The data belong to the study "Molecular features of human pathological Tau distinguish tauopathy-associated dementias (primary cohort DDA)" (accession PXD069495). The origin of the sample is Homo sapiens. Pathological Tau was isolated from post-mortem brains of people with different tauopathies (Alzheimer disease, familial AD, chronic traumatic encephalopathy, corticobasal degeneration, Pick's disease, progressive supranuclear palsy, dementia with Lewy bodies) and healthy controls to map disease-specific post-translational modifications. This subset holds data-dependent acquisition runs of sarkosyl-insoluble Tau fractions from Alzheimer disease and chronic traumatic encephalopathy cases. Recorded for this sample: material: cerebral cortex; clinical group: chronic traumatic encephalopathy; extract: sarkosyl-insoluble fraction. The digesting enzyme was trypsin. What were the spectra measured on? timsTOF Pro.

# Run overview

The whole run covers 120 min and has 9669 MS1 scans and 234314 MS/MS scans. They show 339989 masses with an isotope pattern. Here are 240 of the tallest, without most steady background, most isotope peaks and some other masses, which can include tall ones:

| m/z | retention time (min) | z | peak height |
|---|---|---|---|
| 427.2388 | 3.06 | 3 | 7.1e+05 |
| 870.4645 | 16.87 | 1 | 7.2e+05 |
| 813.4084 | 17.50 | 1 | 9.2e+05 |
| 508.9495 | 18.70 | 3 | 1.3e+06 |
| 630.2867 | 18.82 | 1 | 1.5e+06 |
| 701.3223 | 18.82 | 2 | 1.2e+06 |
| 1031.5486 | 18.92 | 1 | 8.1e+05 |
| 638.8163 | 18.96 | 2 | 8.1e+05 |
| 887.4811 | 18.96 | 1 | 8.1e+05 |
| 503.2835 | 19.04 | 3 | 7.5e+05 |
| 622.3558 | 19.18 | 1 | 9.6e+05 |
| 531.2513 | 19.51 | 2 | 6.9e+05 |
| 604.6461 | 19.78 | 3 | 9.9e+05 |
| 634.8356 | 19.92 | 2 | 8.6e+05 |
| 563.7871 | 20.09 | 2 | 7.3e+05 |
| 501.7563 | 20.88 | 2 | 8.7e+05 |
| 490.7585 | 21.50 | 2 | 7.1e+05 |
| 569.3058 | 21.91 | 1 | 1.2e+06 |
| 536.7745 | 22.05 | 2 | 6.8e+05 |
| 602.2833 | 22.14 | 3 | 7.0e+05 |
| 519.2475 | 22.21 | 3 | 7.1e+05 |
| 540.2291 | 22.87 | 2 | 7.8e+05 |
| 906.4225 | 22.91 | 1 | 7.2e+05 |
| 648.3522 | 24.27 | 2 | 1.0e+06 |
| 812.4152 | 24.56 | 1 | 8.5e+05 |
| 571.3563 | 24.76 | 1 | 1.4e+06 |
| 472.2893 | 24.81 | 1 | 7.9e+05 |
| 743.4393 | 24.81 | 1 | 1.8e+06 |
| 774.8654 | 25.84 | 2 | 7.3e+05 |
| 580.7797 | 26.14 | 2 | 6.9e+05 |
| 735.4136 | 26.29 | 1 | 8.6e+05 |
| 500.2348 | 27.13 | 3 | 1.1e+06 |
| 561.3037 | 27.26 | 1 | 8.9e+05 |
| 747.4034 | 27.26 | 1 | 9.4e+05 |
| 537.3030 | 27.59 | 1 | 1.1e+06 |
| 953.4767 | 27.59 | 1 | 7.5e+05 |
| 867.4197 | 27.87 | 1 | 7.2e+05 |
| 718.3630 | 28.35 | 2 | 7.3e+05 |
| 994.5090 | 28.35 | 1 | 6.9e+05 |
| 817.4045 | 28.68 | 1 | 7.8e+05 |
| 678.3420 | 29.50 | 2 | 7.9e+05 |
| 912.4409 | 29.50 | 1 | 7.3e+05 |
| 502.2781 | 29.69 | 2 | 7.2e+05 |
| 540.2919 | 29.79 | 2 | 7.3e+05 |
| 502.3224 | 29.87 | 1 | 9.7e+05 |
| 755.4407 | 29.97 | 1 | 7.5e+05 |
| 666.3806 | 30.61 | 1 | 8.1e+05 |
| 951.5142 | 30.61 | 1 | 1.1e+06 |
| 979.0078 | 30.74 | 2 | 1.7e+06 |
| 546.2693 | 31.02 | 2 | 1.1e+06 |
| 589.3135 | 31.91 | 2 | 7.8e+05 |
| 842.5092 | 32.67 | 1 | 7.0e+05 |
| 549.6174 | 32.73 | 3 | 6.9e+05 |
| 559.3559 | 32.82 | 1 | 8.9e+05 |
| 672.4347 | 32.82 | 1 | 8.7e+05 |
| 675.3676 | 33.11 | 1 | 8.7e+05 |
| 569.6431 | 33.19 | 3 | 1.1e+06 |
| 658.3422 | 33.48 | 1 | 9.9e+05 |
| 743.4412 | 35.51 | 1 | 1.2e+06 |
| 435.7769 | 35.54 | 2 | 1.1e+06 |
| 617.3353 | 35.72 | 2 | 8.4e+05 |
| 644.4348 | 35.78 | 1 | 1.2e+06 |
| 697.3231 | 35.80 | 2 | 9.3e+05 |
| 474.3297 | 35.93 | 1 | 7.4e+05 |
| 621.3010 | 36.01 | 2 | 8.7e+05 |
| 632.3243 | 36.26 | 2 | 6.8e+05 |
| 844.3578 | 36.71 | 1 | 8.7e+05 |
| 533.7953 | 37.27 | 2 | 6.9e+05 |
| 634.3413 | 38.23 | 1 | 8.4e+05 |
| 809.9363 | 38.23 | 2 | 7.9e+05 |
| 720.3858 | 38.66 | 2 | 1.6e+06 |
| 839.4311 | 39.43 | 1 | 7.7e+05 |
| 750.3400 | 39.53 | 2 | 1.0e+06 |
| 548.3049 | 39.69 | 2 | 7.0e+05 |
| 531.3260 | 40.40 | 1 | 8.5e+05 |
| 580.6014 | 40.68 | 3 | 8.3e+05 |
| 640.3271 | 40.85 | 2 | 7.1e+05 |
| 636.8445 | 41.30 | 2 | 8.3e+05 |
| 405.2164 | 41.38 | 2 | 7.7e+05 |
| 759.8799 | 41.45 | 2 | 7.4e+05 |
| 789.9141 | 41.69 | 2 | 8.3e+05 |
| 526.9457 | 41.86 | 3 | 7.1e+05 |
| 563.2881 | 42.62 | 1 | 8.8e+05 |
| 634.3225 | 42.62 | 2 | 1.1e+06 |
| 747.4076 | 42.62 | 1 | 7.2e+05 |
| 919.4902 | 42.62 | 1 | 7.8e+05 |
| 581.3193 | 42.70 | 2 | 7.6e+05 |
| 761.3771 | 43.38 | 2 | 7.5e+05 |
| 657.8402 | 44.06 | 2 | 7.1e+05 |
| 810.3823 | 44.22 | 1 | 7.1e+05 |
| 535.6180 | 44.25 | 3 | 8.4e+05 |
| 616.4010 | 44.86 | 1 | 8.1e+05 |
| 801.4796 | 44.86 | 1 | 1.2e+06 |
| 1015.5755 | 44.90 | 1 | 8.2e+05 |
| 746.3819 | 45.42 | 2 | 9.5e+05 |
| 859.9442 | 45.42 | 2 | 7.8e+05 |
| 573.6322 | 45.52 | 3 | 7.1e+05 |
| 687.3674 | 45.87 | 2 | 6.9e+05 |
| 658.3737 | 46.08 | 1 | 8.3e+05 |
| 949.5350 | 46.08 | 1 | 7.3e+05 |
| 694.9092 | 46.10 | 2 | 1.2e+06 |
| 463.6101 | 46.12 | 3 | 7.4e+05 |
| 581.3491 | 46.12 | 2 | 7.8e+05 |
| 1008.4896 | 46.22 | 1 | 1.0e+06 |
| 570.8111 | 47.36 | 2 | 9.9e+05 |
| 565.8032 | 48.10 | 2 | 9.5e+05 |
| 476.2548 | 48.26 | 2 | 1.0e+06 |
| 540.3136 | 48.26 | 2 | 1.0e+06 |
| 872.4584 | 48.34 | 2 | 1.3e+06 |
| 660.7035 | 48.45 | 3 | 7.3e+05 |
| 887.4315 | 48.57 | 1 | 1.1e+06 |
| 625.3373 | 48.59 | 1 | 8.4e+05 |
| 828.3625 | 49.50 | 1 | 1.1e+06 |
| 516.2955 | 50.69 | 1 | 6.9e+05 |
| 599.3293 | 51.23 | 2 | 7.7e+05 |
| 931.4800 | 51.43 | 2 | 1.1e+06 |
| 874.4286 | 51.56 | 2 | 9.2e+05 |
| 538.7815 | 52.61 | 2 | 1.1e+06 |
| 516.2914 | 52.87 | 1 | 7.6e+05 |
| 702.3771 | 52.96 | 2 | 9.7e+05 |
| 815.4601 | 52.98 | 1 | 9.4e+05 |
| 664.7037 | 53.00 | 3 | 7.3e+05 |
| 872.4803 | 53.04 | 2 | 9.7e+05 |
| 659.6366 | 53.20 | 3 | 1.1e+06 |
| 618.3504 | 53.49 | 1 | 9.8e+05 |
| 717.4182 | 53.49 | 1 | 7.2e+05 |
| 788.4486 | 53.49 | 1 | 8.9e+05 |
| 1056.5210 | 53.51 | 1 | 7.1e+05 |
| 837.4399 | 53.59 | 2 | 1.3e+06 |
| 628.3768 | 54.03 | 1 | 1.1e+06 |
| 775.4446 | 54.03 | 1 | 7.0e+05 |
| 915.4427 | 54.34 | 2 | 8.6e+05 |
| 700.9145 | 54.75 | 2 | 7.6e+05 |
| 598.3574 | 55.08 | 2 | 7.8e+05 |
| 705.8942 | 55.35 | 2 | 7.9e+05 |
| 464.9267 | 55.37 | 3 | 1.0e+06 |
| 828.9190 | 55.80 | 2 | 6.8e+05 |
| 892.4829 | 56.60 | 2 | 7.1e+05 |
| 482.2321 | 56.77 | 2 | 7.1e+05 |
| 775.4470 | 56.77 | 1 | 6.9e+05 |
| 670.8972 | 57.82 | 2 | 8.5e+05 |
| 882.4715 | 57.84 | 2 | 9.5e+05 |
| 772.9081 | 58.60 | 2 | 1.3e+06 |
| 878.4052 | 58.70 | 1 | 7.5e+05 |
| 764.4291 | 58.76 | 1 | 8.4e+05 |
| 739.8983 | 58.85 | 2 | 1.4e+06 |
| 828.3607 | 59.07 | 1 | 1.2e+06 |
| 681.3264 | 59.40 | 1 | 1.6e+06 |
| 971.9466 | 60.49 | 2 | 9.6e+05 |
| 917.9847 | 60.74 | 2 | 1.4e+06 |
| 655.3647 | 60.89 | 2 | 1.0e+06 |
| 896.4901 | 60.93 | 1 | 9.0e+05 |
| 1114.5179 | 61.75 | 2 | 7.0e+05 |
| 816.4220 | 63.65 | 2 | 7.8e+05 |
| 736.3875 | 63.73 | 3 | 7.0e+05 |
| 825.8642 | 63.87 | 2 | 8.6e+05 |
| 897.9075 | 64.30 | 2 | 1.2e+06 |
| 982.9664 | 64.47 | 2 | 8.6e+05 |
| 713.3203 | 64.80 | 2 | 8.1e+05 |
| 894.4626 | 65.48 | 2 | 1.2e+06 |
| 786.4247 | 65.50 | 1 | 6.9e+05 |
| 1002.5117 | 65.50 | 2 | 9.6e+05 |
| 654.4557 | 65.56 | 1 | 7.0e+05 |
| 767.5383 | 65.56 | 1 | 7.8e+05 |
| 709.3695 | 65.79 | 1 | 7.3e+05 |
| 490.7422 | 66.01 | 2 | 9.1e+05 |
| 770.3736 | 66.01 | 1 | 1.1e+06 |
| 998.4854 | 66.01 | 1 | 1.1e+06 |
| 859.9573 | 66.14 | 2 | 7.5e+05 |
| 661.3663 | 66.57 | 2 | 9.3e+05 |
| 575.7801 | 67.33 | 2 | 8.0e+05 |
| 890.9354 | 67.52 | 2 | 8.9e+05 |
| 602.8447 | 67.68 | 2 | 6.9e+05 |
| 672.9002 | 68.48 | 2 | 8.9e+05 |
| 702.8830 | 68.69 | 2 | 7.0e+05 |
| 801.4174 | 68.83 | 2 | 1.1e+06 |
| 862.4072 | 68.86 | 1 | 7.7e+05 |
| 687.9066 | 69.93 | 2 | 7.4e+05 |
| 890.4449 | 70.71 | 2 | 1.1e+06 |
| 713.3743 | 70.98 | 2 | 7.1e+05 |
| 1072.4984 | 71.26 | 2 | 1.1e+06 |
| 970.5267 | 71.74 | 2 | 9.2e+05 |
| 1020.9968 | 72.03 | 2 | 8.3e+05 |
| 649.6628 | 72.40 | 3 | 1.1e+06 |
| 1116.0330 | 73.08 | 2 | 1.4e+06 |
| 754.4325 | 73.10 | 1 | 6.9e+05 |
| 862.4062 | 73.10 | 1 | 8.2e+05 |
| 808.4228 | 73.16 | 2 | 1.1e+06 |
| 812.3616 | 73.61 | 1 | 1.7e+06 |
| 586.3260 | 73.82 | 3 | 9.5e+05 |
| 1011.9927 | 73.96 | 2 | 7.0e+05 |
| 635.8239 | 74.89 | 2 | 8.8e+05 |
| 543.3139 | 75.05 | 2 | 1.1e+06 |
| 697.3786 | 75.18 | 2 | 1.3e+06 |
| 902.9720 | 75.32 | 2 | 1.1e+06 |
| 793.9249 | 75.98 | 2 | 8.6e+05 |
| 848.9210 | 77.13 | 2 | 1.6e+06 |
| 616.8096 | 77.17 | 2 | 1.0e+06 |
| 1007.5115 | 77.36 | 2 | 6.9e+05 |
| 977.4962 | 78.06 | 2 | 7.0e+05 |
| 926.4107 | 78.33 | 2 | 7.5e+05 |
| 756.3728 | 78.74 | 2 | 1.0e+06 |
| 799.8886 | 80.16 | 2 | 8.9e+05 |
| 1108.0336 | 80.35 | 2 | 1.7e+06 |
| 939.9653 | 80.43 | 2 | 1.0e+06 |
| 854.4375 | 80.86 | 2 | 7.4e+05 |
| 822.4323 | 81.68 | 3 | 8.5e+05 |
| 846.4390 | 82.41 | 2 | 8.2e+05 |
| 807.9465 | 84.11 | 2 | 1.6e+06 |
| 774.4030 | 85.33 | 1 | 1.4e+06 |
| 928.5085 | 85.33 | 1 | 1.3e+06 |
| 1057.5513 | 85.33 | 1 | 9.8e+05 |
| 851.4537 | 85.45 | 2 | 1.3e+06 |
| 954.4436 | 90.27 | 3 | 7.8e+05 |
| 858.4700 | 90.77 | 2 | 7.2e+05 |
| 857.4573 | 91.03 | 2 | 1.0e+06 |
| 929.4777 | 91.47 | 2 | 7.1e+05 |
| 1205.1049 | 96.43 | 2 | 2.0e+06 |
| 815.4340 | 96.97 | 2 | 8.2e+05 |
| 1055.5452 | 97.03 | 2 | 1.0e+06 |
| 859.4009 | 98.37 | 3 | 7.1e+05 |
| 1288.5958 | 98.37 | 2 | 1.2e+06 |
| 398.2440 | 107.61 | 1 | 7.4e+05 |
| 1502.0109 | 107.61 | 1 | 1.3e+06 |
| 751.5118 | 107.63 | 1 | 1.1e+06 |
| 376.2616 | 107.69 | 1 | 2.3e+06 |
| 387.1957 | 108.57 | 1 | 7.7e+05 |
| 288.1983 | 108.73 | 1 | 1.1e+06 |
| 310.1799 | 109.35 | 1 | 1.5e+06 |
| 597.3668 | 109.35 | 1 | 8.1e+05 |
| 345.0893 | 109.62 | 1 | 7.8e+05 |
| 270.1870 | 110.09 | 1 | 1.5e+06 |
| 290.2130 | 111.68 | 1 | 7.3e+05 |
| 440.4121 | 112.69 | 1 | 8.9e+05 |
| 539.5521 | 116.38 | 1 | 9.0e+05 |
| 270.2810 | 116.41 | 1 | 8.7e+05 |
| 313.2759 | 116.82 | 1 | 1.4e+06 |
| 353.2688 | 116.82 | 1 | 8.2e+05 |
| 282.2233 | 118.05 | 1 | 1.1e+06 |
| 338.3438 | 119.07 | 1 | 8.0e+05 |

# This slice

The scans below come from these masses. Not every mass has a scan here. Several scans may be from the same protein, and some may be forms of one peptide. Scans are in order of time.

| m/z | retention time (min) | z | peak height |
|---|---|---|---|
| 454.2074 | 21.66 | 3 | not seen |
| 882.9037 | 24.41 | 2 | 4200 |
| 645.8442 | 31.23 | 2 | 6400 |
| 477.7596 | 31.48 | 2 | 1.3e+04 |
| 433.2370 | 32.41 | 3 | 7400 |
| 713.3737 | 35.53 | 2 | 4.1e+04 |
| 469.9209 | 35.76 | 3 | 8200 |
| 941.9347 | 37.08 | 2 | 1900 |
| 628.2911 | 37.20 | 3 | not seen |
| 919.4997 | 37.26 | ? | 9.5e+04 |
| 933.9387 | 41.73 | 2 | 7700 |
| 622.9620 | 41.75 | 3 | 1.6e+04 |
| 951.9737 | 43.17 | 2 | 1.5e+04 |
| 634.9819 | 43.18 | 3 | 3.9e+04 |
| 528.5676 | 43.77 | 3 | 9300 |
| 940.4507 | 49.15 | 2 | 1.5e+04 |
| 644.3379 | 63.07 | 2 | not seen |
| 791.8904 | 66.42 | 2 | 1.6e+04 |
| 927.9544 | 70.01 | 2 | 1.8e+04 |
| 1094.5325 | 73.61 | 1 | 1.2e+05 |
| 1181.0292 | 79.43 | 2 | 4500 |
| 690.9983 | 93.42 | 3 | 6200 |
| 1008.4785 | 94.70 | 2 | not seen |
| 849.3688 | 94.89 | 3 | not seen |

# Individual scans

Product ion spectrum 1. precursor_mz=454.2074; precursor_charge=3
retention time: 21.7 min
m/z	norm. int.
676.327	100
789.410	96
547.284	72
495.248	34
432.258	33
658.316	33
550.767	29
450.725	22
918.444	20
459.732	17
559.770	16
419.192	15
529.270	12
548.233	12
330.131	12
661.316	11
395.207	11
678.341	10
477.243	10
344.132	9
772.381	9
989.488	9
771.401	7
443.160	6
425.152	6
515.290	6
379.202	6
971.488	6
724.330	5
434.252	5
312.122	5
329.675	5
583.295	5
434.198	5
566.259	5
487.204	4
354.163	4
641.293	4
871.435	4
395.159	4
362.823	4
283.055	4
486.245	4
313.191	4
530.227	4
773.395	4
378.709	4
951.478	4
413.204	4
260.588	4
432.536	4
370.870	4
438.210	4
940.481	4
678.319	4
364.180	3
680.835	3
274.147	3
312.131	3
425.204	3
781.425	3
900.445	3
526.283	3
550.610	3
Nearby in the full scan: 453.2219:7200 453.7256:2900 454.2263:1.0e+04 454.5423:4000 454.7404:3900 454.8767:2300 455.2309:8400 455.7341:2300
Fragment matches:
274.147 y4^2
330.131 internal EAE
344.132 a3
395.207 y6^2
425.152 b4-18
432.258 y3
443.160 b4
450.725 y7-18^2
459.732 y7^2
486.245 y8-18^2
487.204 internal ELED
495.248 y8^2
529.270 y4-18
547.284 y4
550.767 y9-18^2
559.770 y9^2
658.316 y5-18
676.327 y5
771.401 y6-18
772.381 y6-17
789.410 y6
900.445 y7-18
918.444 y7
971.488 y8-18
989.488 y8
Sequences that fit:
1) E(-h2o)MEAELEDERK 0.50
2) EME(-h2o)AELEDERK 0.40
The site of the modification is ambiguous.
Source protein: Myosin-9 (MYH9, P35579)

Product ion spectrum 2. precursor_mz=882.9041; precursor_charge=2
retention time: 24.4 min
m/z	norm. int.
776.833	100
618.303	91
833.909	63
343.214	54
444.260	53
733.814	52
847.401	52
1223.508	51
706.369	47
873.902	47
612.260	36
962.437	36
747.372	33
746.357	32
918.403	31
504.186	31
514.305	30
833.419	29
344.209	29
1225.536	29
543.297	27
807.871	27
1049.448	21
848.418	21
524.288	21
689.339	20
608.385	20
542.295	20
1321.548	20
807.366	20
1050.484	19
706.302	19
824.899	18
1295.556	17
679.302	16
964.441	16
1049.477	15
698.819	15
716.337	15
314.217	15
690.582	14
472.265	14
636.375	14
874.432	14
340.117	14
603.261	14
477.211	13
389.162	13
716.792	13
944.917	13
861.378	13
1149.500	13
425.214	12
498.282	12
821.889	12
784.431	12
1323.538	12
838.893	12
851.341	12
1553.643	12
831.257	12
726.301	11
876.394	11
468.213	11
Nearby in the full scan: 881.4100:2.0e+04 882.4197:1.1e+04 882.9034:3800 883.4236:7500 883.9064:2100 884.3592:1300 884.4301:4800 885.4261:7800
Fragment matches:
343.214 y3
444.260 y4
524.288 b7-18
542.295 b7
603.261 y11-18^2
612.260 y11^2
618.303 y5
689.339 y6
716.337 b8
746.357 y7
776.833 y16^2
847.401 y8
873.902 precursor-18^2
918.403 b10
962.437 y9
1049.477 y10
1050.484 y10 M+1
1223.508 y11
1321.548 b14
Sequences that fit:
1) LVSGGGAC(pam)SDTGAC(pam)TPAR 0.99
Source protein: Protein Hook homolog 1 (HOOK1, Q9UJC3)

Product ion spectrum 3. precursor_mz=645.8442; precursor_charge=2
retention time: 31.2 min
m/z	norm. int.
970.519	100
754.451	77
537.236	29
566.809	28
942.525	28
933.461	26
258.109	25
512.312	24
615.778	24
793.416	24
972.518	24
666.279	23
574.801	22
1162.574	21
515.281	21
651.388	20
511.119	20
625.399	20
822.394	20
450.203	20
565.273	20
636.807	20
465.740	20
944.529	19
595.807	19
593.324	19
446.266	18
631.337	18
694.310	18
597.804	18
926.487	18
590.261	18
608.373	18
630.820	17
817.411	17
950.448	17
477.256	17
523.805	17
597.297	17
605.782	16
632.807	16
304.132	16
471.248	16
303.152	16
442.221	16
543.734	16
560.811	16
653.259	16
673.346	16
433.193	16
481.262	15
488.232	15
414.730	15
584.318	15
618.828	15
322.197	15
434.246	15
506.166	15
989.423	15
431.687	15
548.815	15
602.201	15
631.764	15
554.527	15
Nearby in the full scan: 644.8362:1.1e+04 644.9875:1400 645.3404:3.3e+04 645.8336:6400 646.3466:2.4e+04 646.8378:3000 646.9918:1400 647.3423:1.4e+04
Fragment matches:
304.132 y2-17
450.203 y3
477.256 b8-17^2
512.312 b4
537.236 y4
608.373 b5-17
625.399 b5
666.279 y5
754.451 b6
942.525 a8
970.519 b8
Sequences that fit:
1) RIEILESEC(pam)K 0.98
Source protein: Protein Hook homolog 1 (HOOK1, Q9UJC3)

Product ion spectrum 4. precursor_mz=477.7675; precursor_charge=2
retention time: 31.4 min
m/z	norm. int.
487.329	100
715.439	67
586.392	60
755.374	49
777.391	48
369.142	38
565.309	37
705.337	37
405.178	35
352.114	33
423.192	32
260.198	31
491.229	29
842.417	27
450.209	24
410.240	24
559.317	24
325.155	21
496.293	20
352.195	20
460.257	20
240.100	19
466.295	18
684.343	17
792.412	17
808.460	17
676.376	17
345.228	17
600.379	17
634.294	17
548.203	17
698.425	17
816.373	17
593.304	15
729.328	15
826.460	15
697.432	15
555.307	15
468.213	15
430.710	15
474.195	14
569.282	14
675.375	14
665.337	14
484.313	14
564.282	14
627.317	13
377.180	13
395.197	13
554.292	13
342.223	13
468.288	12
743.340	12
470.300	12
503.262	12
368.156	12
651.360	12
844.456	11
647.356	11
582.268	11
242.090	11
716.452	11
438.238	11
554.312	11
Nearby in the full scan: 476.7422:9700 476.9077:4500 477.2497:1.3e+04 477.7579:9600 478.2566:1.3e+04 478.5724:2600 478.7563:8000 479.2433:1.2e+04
Fragment matches:
240.100 b2
260.198 y2
352.114 b3-17
369.142 b3
450.209 b4-18
468.213 b4
470.300 y4-17
487.329 y4
586.392 y5
697.432 y6-18
715.439 y6
826.460 y7-17
Sequences that fit:
1) (pyro)-EQEVNILK 0.50
Source protein: Myosin-9 (MYH9, P35579), if the peptide is right

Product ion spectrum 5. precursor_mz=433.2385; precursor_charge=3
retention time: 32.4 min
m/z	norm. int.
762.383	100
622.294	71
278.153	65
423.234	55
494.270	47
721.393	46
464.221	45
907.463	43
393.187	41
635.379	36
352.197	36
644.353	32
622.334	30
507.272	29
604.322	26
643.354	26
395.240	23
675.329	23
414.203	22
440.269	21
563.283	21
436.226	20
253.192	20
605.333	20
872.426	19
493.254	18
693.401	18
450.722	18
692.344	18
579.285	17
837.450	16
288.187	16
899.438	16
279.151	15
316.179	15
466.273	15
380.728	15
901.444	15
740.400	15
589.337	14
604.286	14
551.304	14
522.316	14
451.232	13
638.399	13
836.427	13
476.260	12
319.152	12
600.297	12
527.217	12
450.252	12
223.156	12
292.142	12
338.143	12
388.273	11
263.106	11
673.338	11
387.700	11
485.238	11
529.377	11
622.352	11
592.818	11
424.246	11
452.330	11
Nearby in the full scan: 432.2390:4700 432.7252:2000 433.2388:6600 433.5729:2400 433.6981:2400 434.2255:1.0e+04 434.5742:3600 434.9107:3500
Fragment matches:
278.153 y2
352.197 internal TLH
393.187 y3
423.234 internal ATLH
464.221 y4
563.283 y5
589.337 b6-18
592.818 y11^2
673.338 y6-18
762.383 y7
899.438 y8
Sequences that fit:
1) IATLHAQVADMK 0.99
Source protein: Myosin-9 (MYH9, P35579)

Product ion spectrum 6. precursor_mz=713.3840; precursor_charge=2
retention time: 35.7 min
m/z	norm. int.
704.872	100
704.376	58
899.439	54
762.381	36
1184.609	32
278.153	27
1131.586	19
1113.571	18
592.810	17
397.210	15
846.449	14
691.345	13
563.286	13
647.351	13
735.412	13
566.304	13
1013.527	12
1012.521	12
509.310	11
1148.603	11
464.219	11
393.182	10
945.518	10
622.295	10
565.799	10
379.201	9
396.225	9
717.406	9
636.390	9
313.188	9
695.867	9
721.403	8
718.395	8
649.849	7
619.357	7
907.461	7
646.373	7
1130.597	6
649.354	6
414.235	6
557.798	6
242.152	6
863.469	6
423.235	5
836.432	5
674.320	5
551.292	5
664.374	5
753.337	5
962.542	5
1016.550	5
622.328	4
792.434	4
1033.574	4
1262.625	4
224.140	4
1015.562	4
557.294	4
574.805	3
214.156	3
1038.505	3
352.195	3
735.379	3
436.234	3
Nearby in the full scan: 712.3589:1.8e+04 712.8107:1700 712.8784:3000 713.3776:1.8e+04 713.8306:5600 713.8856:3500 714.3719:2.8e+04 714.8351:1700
Compared with scan 5, the neutral mass is about 128.06 Da heavier. Recurring here: scan 5's y2, y3, y4, y5, y7, y8 and y11^2.
Fragment matches:
214.156 a2
224.140 b2-18
242.152 b2
278.153 y2
313.188 b3
352.195 internal TLH
393.182 y3
396.225 b4-18
397.210 b4-17
414.235 b4
423.235 b8-18^2
436.234 internal HAQV
464.219 y4
509.310 b5-18
557.294 y10^2
563.286 y5
565.799 b11-18^2
566.304 b11-18^2 M+1
574.805 b11^2
592.810 y11^2
646.373 b6-18
647.351 b6-17
649.354 y12^2
664.374 b6
674.320 y6-17
691.345 y6
704.376 precursor-18^2
704.872 precursor-17^2
717.406 b7-18
718.395 b7-17
735.412 b7
762.381 y7
846.449 b8-17
863.469 b8
899.439 y8
945.518 b9-17
962.542 b9
1012.521 y9
1013.527 y9 M+1
1015.562 b10-18
1016.550 b10-17
1033.574 b10
1113.571 y10
1130.597 b11-18
1131.586 b11-17
1148.603 b11
1184.609 y11
1262.625 b12-17
Sequences that fit:
1) QIATLHAQVADMK 0.99
Source protein: Myosin-9 (MYH9, P35579)

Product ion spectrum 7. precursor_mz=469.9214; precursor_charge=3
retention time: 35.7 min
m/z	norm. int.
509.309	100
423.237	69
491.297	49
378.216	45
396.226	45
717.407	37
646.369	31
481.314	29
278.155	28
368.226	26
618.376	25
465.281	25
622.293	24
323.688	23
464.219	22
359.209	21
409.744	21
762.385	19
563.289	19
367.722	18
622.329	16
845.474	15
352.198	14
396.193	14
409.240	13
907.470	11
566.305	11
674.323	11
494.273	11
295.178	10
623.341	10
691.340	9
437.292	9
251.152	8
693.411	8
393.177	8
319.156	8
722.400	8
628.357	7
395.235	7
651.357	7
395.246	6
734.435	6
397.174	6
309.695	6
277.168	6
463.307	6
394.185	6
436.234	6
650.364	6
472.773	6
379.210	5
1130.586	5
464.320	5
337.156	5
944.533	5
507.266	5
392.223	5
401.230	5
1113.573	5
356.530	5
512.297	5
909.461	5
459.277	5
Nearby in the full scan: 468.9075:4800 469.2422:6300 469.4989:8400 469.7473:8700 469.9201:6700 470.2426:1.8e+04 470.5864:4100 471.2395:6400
Compared with scan 6, this peptide measures about 18.01 Da lighter. Recurring here: that scan's y2, y4, y5, y6 and y7. Shifted by that mass: that scan's b4 to 396.226, b6 to 646.369, b7 to 717.407, b8 to 845.474, b9 to 944.533.
Fragment matches:
251.152 internal LH
278.155 y2
295.178 b3-18
323.688 b6^2
359.209 b7^2
378.216 b4-18
396.226 b4
423.237 b8^2
436.234 internal HAQV
464.219 y4
472.773 b9^2
481.314 a5
491.297 b5-18
509.309 b5
563.289 y5
618.376 a6
628.357 b6-18
646.369 b6
674.323 y6-17
691.340 y6
717.407 b7
762.385 y7
845.474 b8
944.533 b9
1113.573 b11-17
Sequences that fit:
1) QIAT(-h2o)LHAQVADMK 0.60
Source protein: Myosin-9 (MYH9, P35579), if the peptide is right

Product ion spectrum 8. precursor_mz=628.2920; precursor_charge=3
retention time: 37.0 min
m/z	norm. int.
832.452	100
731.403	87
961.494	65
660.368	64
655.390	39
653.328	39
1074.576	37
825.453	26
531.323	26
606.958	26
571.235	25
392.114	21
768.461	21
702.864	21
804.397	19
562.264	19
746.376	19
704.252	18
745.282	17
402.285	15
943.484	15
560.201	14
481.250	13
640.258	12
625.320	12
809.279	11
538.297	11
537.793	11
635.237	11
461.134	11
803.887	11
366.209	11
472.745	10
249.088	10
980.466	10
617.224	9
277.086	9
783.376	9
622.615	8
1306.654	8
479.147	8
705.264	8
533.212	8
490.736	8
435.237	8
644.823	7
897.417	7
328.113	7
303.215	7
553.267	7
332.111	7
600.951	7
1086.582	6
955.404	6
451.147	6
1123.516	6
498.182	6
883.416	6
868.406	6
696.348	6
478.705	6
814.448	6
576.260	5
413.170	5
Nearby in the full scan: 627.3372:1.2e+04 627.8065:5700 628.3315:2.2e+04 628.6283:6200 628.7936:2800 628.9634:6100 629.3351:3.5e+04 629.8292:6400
Fragment matches:
249.088 a2
277.086 b2
303.215 y2
328.113 b3-64
332.111 internal EDS
366.209 y6^2
392.114 b3
402.285 y3
451.147 a4
461.134 b4-18
472.745 y8-17^2
479.147 b4
481.250 y8^2
531.323 y4
537.793 y9^2
538.297 y9^2 M+1
560.201 b5-18
571.235 b6-64
606.958 precursor-64^3
617.224 b6-18
622.615 precursor-17^3
635.237 b6
644.823 y11-17^2
653.328 y11^2
660.368 y5
702.864 y12^2
731.403 y6
745.282 b7-64
746.376 y13^2
803.887 y14^2
809.279 b7
814.448 y7-18
832.452 y7
868.406 y15^2
943.484 y8-18
961.494 y8
1074.576 y9
Sequences that fit:
1) M(ox)EDSVGC(pam)LETAEEVKR 0.99
Source protein: Myosin-9 (MYH9, P35579)

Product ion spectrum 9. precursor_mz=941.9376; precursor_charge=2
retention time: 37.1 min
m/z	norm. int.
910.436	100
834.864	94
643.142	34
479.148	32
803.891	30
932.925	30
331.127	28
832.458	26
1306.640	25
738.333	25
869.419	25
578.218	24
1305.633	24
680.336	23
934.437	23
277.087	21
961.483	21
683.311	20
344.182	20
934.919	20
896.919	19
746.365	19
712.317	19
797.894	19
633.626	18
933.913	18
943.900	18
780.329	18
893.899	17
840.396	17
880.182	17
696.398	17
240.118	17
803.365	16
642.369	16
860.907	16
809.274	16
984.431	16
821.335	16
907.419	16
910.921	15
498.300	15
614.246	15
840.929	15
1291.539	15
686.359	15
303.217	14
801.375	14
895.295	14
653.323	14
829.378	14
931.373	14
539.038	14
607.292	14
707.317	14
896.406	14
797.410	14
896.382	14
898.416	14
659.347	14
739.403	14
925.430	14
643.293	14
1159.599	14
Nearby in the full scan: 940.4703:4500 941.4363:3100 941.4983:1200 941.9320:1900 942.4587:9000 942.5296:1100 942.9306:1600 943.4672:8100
Same neutral mass as scan 8, at another charge and at about the same time. The peaks in common include scan 8's b4, b7, y2, y7, y8, y11^2, y13^2 and y14^2.
Fragment matches:
277.087 b2
303.217 y2
344.182 internal LET
479.148 b4
578.218 b5
642.369 y5-18
653.323 y11^2
746.365 y13^2
803.891 y14^2
809.274 b7
832.458 y7
932.925 precursor-18^2
961.483 y8
1305.633 y11
1306.640 y11 M+1
Sequences that fit:
1) M(ox)EDSVGC(pam)LETAEEVKR 0.99
Source protein: Myosin-9 (MYH9, P35579)

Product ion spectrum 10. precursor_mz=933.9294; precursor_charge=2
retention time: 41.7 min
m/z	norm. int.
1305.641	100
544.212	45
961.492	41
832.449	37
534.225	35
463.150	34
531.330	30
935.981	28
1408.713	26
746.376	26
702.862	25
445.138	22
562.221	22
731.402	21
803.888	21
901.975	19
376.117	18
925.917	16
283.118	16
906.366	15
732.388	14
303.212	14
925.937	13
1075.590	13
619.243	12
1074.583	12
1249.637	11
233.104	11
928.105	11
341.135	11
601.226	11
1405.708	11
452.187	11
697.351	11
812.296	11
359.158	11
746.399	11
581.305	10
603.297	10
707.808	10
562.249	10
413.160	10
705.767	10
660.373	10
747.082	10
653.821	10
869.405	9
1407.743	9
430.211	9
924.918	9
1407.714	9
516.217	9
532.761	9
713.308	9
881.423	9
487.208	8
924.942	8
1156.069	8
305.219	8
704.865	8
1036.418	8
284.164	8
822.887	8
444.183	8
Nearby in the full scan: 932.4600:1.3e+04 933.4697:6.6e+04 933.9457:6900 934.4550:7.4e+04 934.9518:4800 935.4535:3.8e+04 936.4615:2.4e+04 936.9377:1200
Relative to scan 8, this peptide measures about 16.01 Da lighter. Recurring here: that scan's y5, y6, y7, y8, y9, y12^2, y13^2 and y14^2. Shifted by that mass: scan 8's b6 to 619.243.
Fragment matches:
303.212 y2
359.158 internal DSVG
376.117 b3
445.138 b4-18
463.150 b4
531.330 y4
534.225 a5
544.212 b5-18
562.221 b5
601.226 b6-18
619.243 b6
660.373 y5
702.862 y12^2
731.402 y6
746.376 y13^2
803.888 y14^2
832.449 y7
906.366 b8
924.918 precursor-18^2
961.492 y8
1074.583 y9
1075.590 y9 M+1
1305.641 y11
Sequences that fit:
1) MEDSVGC(pam)LETAEEVKR 0.99
Source protein: Myosin-9 (MYH9, P35579)

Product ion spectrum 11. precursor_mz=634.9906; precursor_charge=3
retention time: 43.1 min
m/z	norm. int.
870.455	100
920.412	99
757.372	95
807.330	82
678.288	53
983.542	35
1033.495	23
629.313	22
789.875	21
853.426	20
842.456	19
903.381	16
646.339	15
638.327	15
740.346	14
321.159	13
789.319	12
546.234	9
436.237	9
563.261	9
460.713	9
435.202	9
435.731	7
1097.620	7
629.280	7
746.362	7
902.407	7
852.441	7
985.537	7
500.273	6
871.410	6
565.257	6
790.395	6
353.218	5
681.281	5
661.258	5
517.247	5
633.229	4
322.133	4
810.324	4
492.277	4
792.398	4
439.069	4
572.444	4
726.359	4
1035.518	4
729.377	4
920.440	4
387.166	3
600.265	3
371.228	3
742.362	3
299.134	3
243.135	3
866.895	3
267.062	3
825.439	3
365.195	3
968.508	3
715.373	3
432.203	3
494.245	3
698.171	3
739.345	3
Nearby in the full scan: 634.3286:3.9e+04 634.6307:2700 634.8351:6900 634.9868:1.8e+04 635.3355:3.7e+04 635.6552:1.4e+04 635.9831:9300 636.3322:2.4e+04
Fragment matches:
243.135 internal LE
321.159 y2
353.218 b3-18
371.228 b3
435.202 y3
435.731 b7^2
460.713 y7^2
492.277 b8^2
500.273 b4
517.247 y8^2
546.234 y4-17
563.261 y4
629.313 b5
661.258 y5-17
678.288 y5
726.359 b12-17^2
729.377 a6
740.346 b6-17
757.372 b6
789.319 y6-18
807.330 y6
842.456 a7
852.441 b7-18
853.426 b7-17
870.455 b7
902.407 y7-18
903.381 y7-17
920.412 y7
983.542 b8
1033.495 y8
Sequences that fit:
1) KLEEEQIILEDQNC(pam)K 0.99
Source protein: Myosin-9 (MYH9, P35579)

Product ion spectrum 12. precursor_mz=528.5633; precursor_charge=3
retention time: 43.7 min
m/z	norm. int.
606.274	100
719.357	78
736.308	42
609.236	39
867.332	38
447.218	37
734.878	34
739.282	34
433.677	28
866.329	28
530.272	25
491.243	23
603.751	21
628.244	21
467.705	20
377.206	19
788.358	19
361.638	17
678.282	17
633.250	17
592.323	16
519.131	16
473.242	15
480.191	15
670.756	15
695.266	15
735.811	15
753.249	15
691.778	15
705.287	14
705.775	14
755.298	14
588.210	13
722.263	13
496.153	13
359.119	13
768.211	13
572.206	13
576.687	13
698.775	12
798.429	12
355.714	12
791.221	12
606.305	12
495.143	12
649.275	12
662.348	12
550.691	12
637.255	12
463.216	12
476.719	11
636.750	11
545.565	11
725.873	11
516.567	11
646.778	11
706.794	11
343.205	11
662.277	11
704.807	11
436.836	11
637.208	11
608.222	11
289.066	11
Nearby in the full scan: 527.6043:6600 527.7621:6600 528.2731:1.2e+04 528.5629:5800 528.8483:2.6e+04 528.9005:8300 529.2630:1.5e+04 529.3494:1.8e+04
Fragment matches:
359.119 internal DNE
377.206 y3
473.242 y4-18
491.243 y4
495.143 internal AQLE(fe)
606.274 y5
608.222 b5
691.778 y11-17^2
719.357 y6
735.811 y12^2
Sequences that fit:
1) IAQLEEQLDNETK plus an iron(III) ion in place of three protons (+52.911 Da), site not determined 0.90
Source protein: Myosin-9 (MYH9, P35579)

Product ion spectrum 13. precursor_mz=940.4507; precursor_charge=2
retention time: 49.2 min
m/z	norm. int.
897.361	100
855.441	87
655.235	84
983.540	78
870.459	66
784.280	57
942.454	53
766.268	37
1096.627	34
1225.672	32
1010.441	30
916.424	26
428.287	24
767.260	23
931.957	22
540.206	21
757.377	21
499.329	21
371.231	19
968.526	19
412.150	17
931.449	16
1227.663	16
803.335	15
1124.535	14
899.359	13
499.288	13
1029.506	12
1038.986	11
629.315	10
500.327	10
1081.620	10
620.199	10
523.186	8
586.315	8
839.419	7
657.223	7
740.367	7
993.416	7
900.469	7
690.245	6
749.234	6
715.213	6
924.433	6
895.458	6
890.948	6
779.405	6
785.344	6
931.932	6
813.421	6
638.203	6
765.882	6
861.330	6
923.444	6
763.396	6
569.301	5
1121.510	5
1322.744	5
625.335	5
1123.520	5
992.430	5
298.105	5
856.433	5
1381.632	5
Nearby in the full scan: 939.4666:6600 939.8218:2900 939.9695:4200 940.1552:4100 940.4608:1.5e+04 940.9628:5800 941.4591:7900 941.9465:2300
Against scan 11, this peptide measures about 23.06 Da lighter. The peaks in common include that scan's b3, b5, b6, b7 and b8. Moved by the same mass: that scan's y2 to 298.105, y4 to 540.206, y5 to 655.235, y6 to 784.280, y7 to 897.361.
Fragment matches:
298.105 y2
371.231 b3
412.150 y3
523.186 y4-17
540.206 y4
629.315 b5
638.203 y5-17
655.235 y5
757.377 b6
766.268 y6-18
767.260 y6-17
784.280 y6
870.459 b7
897.361 y7
931.449 precursor-18^2
931.932 precursor-17^2
931.957 precursor-18^2 M+1
983.540 b8
992.430 y8-18
993.416 y8-17
1010.441 y8
1096.627 b9
1123.520 y9
1225.672 b10
Sequences that fit:
1) KLEEEQIILEDQNC(triox)K 0.80
Source protein: Myosin-9 (MYH9, P35579), if the peptide is right

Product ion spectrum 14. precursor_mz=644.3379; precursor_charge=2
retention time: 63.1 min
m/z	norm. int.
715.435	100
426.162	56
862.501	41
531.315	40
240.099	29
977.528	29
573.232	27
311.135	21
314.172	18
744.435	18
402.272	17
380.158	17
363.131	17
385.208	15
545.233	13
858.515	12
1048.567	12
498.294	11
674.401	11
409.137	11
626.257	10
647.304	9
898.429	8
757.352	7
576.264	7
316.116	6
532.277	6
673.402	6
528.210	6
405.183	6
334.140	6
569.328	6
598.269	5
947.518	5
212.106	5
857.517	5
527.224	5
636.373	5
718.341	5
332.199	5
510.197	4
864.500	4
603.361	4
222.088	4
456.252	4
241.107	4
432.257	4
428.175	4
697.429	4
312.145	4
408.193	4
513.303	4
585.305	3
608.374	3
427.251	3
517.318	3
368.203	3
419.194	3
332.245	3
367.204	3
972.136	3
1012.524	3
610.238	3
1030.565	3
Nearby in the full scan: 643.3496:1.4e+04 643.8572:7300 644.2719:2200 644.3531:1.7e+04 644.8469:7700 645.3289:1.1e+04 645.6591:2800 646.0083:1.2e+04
Fragment matches:
212.106 a2
222.088 b2-18
240.099 b2
311.135 b3
314.172 internal AIE
332.199 internal FAI
334.140 internal ADF
385.208 internal AIEA
402.272 y4
409.137 b4-17
426.162 b4
513.303 y5-18
531.315 y5
545.233 a5
573.232 b5
626.257 b6-18
697.429 y7-18
715.435 y7
757.352 b7
862.501 y8
977.528 y9
1030.565 y10-18
1048.567 y10
Sequences that fit:
1) (pyro)-EQADFAIEALAK 0.60
2) (pyro)-EQADFALEALAK 0.15
The sequence fits with Ile and with Leu.
Source protein: Myosin-9 (MYH9, P35579) (or a close relative), if the peptide is right

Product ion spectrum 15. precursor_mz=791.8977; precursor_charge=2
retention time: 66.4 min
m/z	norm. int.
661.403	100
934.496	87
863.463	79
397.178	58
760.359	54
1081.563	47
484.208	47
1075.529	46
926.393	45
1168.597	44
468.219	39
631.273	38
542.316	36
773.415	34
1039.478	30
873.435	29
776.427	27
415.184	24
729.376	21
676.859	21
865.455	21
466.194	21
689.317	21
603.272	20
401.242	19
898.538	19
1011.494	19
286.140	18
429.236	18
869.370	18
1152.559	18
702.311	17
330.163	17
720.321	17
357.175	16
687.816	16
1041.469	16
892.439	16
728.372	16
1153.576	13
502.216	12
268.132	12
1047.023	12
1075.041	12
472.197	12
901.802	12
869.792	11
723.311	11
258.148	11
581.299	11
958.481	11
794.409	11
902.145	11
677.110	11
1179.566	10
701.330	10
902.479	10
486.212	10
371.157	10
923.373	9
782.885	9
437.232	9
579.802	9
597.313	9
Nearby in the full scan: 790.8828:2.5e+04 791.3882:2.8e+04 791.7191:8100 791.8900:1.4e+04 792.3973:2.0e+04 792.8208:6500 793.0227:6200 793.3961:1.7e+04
Fragment matches:
330.163 b3
429.236 b4
542.316 b5
869.370 y6
926.393 y7
1039.478 y8
1152.559 y9
Sequences that fit:
1) ITDVIIGFQAC(pam)C(pam)R at M+2 0.75
Source protein: Myosin-9 (MYH9, P35579), if the peptide is right

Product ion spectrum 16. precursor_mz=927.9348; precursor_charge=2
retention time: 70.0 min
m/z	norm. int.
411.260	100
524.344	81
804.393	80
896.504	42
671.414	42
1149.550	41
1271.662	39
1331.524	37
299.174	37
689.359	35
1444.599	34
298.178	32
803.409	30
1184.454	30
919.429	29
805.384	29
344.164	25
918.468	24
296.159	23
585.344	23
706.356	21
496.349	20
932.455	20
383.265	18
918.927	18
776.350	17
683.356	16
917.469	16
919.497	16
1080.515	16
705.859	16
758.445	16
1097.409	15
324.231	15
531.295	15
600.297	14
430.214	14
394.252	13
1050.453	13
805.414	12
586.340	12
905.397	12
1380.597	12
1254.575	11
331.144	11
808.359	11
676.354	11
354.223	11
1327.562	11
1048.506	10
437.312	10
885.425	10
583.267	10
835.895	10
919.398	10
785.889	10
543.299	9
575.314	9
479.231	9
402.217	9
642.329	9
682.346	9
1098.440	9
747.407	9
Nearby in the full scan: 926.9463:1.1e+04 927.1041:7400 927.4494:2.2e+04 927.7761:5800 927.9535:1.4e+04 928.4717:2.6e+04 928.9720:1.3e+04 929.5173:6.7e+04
Fragment matches:
575.314 y5
676.354 y6
805.384 y7
918.468 y8
918.927 precursor-18^2
919.398 precursor-17^2
919.429 precursor-18^2 M+1
1050.453 b9
1149.550 y10
Sequences that fit:
1) KM(ox)EDSVGC(pam)LETAEEVK 0.90
Source protein: Myosin-9 (MYH9, P35579)

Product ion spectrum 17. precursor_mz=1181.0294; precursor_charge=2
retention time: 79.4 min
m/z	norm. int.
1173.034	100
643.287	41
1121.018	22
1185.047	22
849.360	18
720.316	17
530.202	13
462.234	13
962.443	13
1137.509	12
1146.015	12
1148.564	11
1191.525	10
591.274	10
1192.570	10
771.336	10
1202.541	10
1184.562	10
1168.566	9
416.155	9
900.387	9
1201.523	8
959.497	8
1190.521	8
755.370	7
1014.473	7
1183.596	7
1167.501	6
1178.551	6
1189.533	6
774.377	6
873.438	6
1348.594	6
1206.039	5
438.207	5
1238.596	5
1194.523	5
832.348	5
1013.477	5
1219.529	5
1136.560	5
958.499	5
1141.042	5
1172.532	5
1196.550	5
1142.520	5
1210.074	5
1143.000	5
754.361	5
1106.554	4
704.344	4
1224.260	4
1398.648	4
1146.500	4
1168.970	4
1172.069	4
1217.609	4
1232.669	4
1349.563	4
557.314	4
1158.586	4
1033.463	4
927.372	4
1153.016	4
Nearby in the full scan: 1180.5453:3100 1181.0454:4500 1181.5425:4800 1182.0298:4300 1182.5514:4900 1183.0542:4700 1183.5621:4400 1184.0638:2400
Fragment matches:
416.155 b3
462.234 y4
530.202 b4
591.274 y5
643.287 b5
720.316 y6
771.336 b6
832.348 y7-17
849.360 y7
900.387 b7
962.443 y8
1013.477 b8
1142.520 b9
1172.532 precursor-17^2
1201.523 y10-18
1202.541 y10-17
1219.529 y10
1348.594 y11
Sequences that fit:
1) (fo)-MQQNIQELEEQLEEEESAR 0.90
Source protein: Myosin-9 (MYH9, P35579)

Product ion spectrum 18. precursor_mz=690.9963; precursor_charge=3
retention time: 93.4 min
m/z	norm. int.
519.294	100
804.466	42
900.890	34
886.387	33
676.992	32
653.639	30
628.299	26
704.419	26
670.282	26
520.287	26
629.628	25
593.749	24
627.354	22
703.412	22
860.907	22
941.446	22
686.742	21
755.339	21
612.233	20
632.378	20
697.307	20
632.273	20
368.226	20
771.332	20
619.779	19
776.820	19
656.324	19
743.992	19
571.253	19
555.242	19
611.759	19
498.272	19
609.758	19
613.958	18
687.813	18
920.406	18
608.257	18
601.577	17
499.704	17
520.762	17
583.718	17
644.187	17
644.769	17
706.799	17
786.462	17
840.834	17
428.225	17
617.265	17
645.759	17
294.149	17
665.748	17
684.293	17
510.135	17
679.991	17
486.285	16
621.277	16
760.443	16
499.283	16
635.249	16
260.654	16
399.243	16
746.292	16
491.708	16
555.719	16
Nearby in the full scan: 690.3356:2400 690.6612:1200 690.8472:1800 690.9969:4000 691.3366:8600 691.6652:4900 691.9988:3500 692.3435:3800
Fragment matches:
519.294 y5
632.378 y6
703.412 y7
804.466 y8
920.406 b9
Sequences that fit:
1) IIGLDQVAGMSETALPGAFK + an iron(III) ion in place of three protons (+52.911 Da) (site open) 0.40
Source protein: Myosin-9 (MYH9, P35579), if the peptide is right

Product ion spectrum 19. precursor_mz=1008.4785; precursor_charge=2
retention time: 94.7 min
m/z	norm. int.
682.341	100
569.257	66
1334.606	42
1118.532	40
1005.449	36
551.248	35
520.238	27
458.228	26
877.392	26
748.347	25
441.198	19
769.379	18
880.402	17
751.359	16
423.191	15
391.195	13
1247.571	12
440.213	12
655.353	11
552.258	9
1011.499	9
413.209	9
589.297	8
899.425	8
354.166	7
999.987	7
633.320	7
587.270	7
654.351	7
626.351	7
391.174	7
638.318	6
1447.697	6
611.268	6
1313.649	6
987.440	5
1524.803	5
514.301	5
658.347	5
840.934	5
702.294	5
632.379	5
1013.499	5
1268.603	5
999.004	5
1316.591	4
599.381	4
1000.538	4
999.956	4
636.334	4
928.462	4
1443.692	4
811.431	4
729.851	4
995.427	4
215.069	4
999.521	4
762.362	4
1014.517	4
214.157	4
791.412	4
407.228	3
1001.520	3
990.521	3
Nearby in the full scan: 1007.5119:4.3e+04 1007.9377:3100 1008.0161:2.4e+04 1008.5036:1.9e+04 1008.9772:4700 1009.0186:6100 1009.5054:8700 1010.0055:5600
Fragment matches:
354.166 b3
391.195 y3
423.191 b4-18
441.198 b4
458.228 internal LESQ
520.238 y4
551.248 b5-18
569.257 b5
633.320 y5
654.351 a6
682.341 b6
748.347 y6
751.359 b7-18
769.379 b7
877.392 y7
880.402 b8-18
987.440 y8-18
999.956 precursor-17^2
1005.449 y8
1011.499 b9
1118.532 y9
1247.571 y10
1268.603 b11
1316.591 y11-18
1334.606 y11
1447.697 y12
Sequences that fit:
1) (pyro)-ELESQISELQEDLESER 0.75
Source protein: Myosin-9 (MYH9, P35579), if the peptide is right

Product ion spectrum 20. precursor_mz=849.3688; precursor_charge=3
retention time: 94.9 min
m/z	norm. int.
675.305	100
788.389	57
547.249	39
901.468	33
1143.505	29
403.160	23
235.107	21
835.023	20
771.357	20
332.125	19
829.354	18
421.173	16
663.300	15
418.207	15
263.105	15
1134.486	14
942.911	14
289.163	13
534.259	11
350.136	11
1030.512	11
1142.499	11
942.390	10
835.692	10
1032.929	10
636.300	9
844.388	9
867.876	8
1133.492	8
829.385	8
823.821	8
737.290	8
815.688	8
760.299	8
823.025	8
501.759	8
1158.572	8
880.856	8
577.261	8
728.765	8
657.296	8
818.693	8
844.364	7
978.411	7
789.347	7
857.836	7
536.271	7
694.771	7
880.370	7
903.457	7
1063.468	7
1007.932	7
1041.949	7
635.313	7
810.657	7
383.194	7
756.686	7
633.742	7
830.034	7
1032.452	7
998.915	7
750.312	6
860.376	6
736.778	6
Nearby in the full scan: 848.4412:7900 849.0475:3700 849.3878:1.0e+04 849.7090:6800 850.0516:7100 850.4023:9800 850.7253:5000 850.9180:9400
Fragment matches:
235.107 a2
263.105 b2
289.163 y2
332.125 b3-18
350.136 b3
403.160 b4-18
418.207 y3
421.173 b4
534.259 b5
547.249 y4
657.296 y5-18
663.300 b6
675.305 y5
771.357 y6-17
788.389 y6
860.376 b8-18
901.468 y7
942.390 y15^2
1030.512 y8
1063.468 y17^2
1133.492 y19-18^2
1142.499 y19^2
1158.572 y9
Sequences that fit:
1) DFSALESQLQDTQELLQEENR and an iron(III) ion in place of three protons (+52.911 Da), position not fixed by the fragments 0.90
Source protein: Myosin-9 (MYH9, P35579)

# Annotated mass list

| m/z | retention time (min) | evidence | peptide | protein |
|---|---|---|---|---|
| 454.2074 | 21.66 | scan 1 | E(-h2o)MEAELEDERK (site uncertain) | MYH9 |
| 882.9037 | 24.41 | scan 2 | LVSGGGAC(pam)SDTGAC(pam)TPAR | HOOK1 |
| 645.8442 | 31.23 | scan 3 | RIEILESEC(pam)K | HOOK1 |
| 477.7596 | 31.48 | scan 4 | (pyro)-EQEVNILK (uncertain) | MYH9, if the peptide is right |
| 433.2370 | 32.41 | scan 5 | IATLHAQVADMK | MYH9 |
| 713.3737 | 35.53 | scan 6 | QIATLHAQVADMK | MYH9 |
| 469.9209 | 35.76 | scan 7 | QIAT(-h2o)LHAQVADMK (uncertain) | MYH9, if the peptide is right |
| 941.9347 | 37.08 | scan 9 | M(ox)EDSVGC(pam)LETAEEVKR | MYH9 |
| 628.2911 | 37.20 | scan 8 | M(ox)EDSVGC(pam)LETAEEVKR | MYH9 |
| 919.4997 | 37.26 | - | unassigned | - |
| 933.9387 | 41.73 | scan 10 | MEDSVGC(pam)LETAEEVKR | MYH9 |
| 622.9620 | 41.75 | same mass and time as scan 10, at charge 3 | MEDSVGC(pam)LETAEEVKR | MYH9 |
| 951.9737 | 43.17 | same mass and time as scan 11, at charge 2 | KLEEEQIILEDQNC(pam)K | MYH9 |
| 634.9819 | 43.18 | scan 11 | KLEEEQIILEDQNC(pam)K | MYH9 |
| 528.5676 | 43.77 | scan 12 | IAQLEEQLDNETK with an iron(III) ion in place of three protons (+52.911 Da) (unlocalised) | MYH9 |
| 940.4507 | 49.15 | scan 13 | KLEEEQIILEDQNC(triox)K (uncertain) | MYH9, if the peptide is right |
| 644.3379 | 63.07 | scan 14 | (pyro)-EQADFAIEALAK (uncertain) | MYH9 (or a close relative), if the peptide is right |
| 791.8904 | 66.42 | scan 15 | ITDVIIGFQAC(pam)C(pam)R at M+2 (uncertain) | MYH9, if the peptide is right |
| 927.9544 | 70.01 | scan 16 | KM(ox)EDSVGC(pam)LETAEEVK | MYH9 |
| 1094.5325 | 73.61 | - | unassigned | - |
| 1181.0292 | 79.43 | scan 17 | (fo)-MQQNIQELEEQLEEEESAR | MYH9 |
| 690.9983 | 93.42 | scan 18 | IIGLDQVAGMSETALPGAFK with an iron(III) ion in place of three protons (+52.911 Da) (unlocalised) (only a guess) | MYH9, if the peptide is right |
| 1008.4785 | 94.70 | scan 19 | (pyro)-ELESQISELQEDLESER (uncertain) | MYH9, if the peptide is right |
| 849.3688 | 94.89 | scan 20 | DFSALESQLQDTQELLQEENR, carrying an iron(III) ion in place of three protons (+52.911 Da) at an undetermined site | MYH9 |

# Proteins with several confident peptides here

- Scans 1, 5, 6, 8, 9, 10, 11, 12, 16, 17 and 20: 9 peptides of Myosin-9 (MYH9, P35579). These scans cover residues 941-959, 975-989, 1302-1322, 1358-1370, 1372-1388, 1593-1603 and 1816-1828 of its 1960 residues. Scans 4, 7, 13, 14, 15, 18 and 19 may belong here too.
- Scans 2 and 3: 2 peptides of Protein Hook homolog 1 (HOOK1, Q9UJC3). These scans cover residues 644-653 and 685-702 of its 728 residues.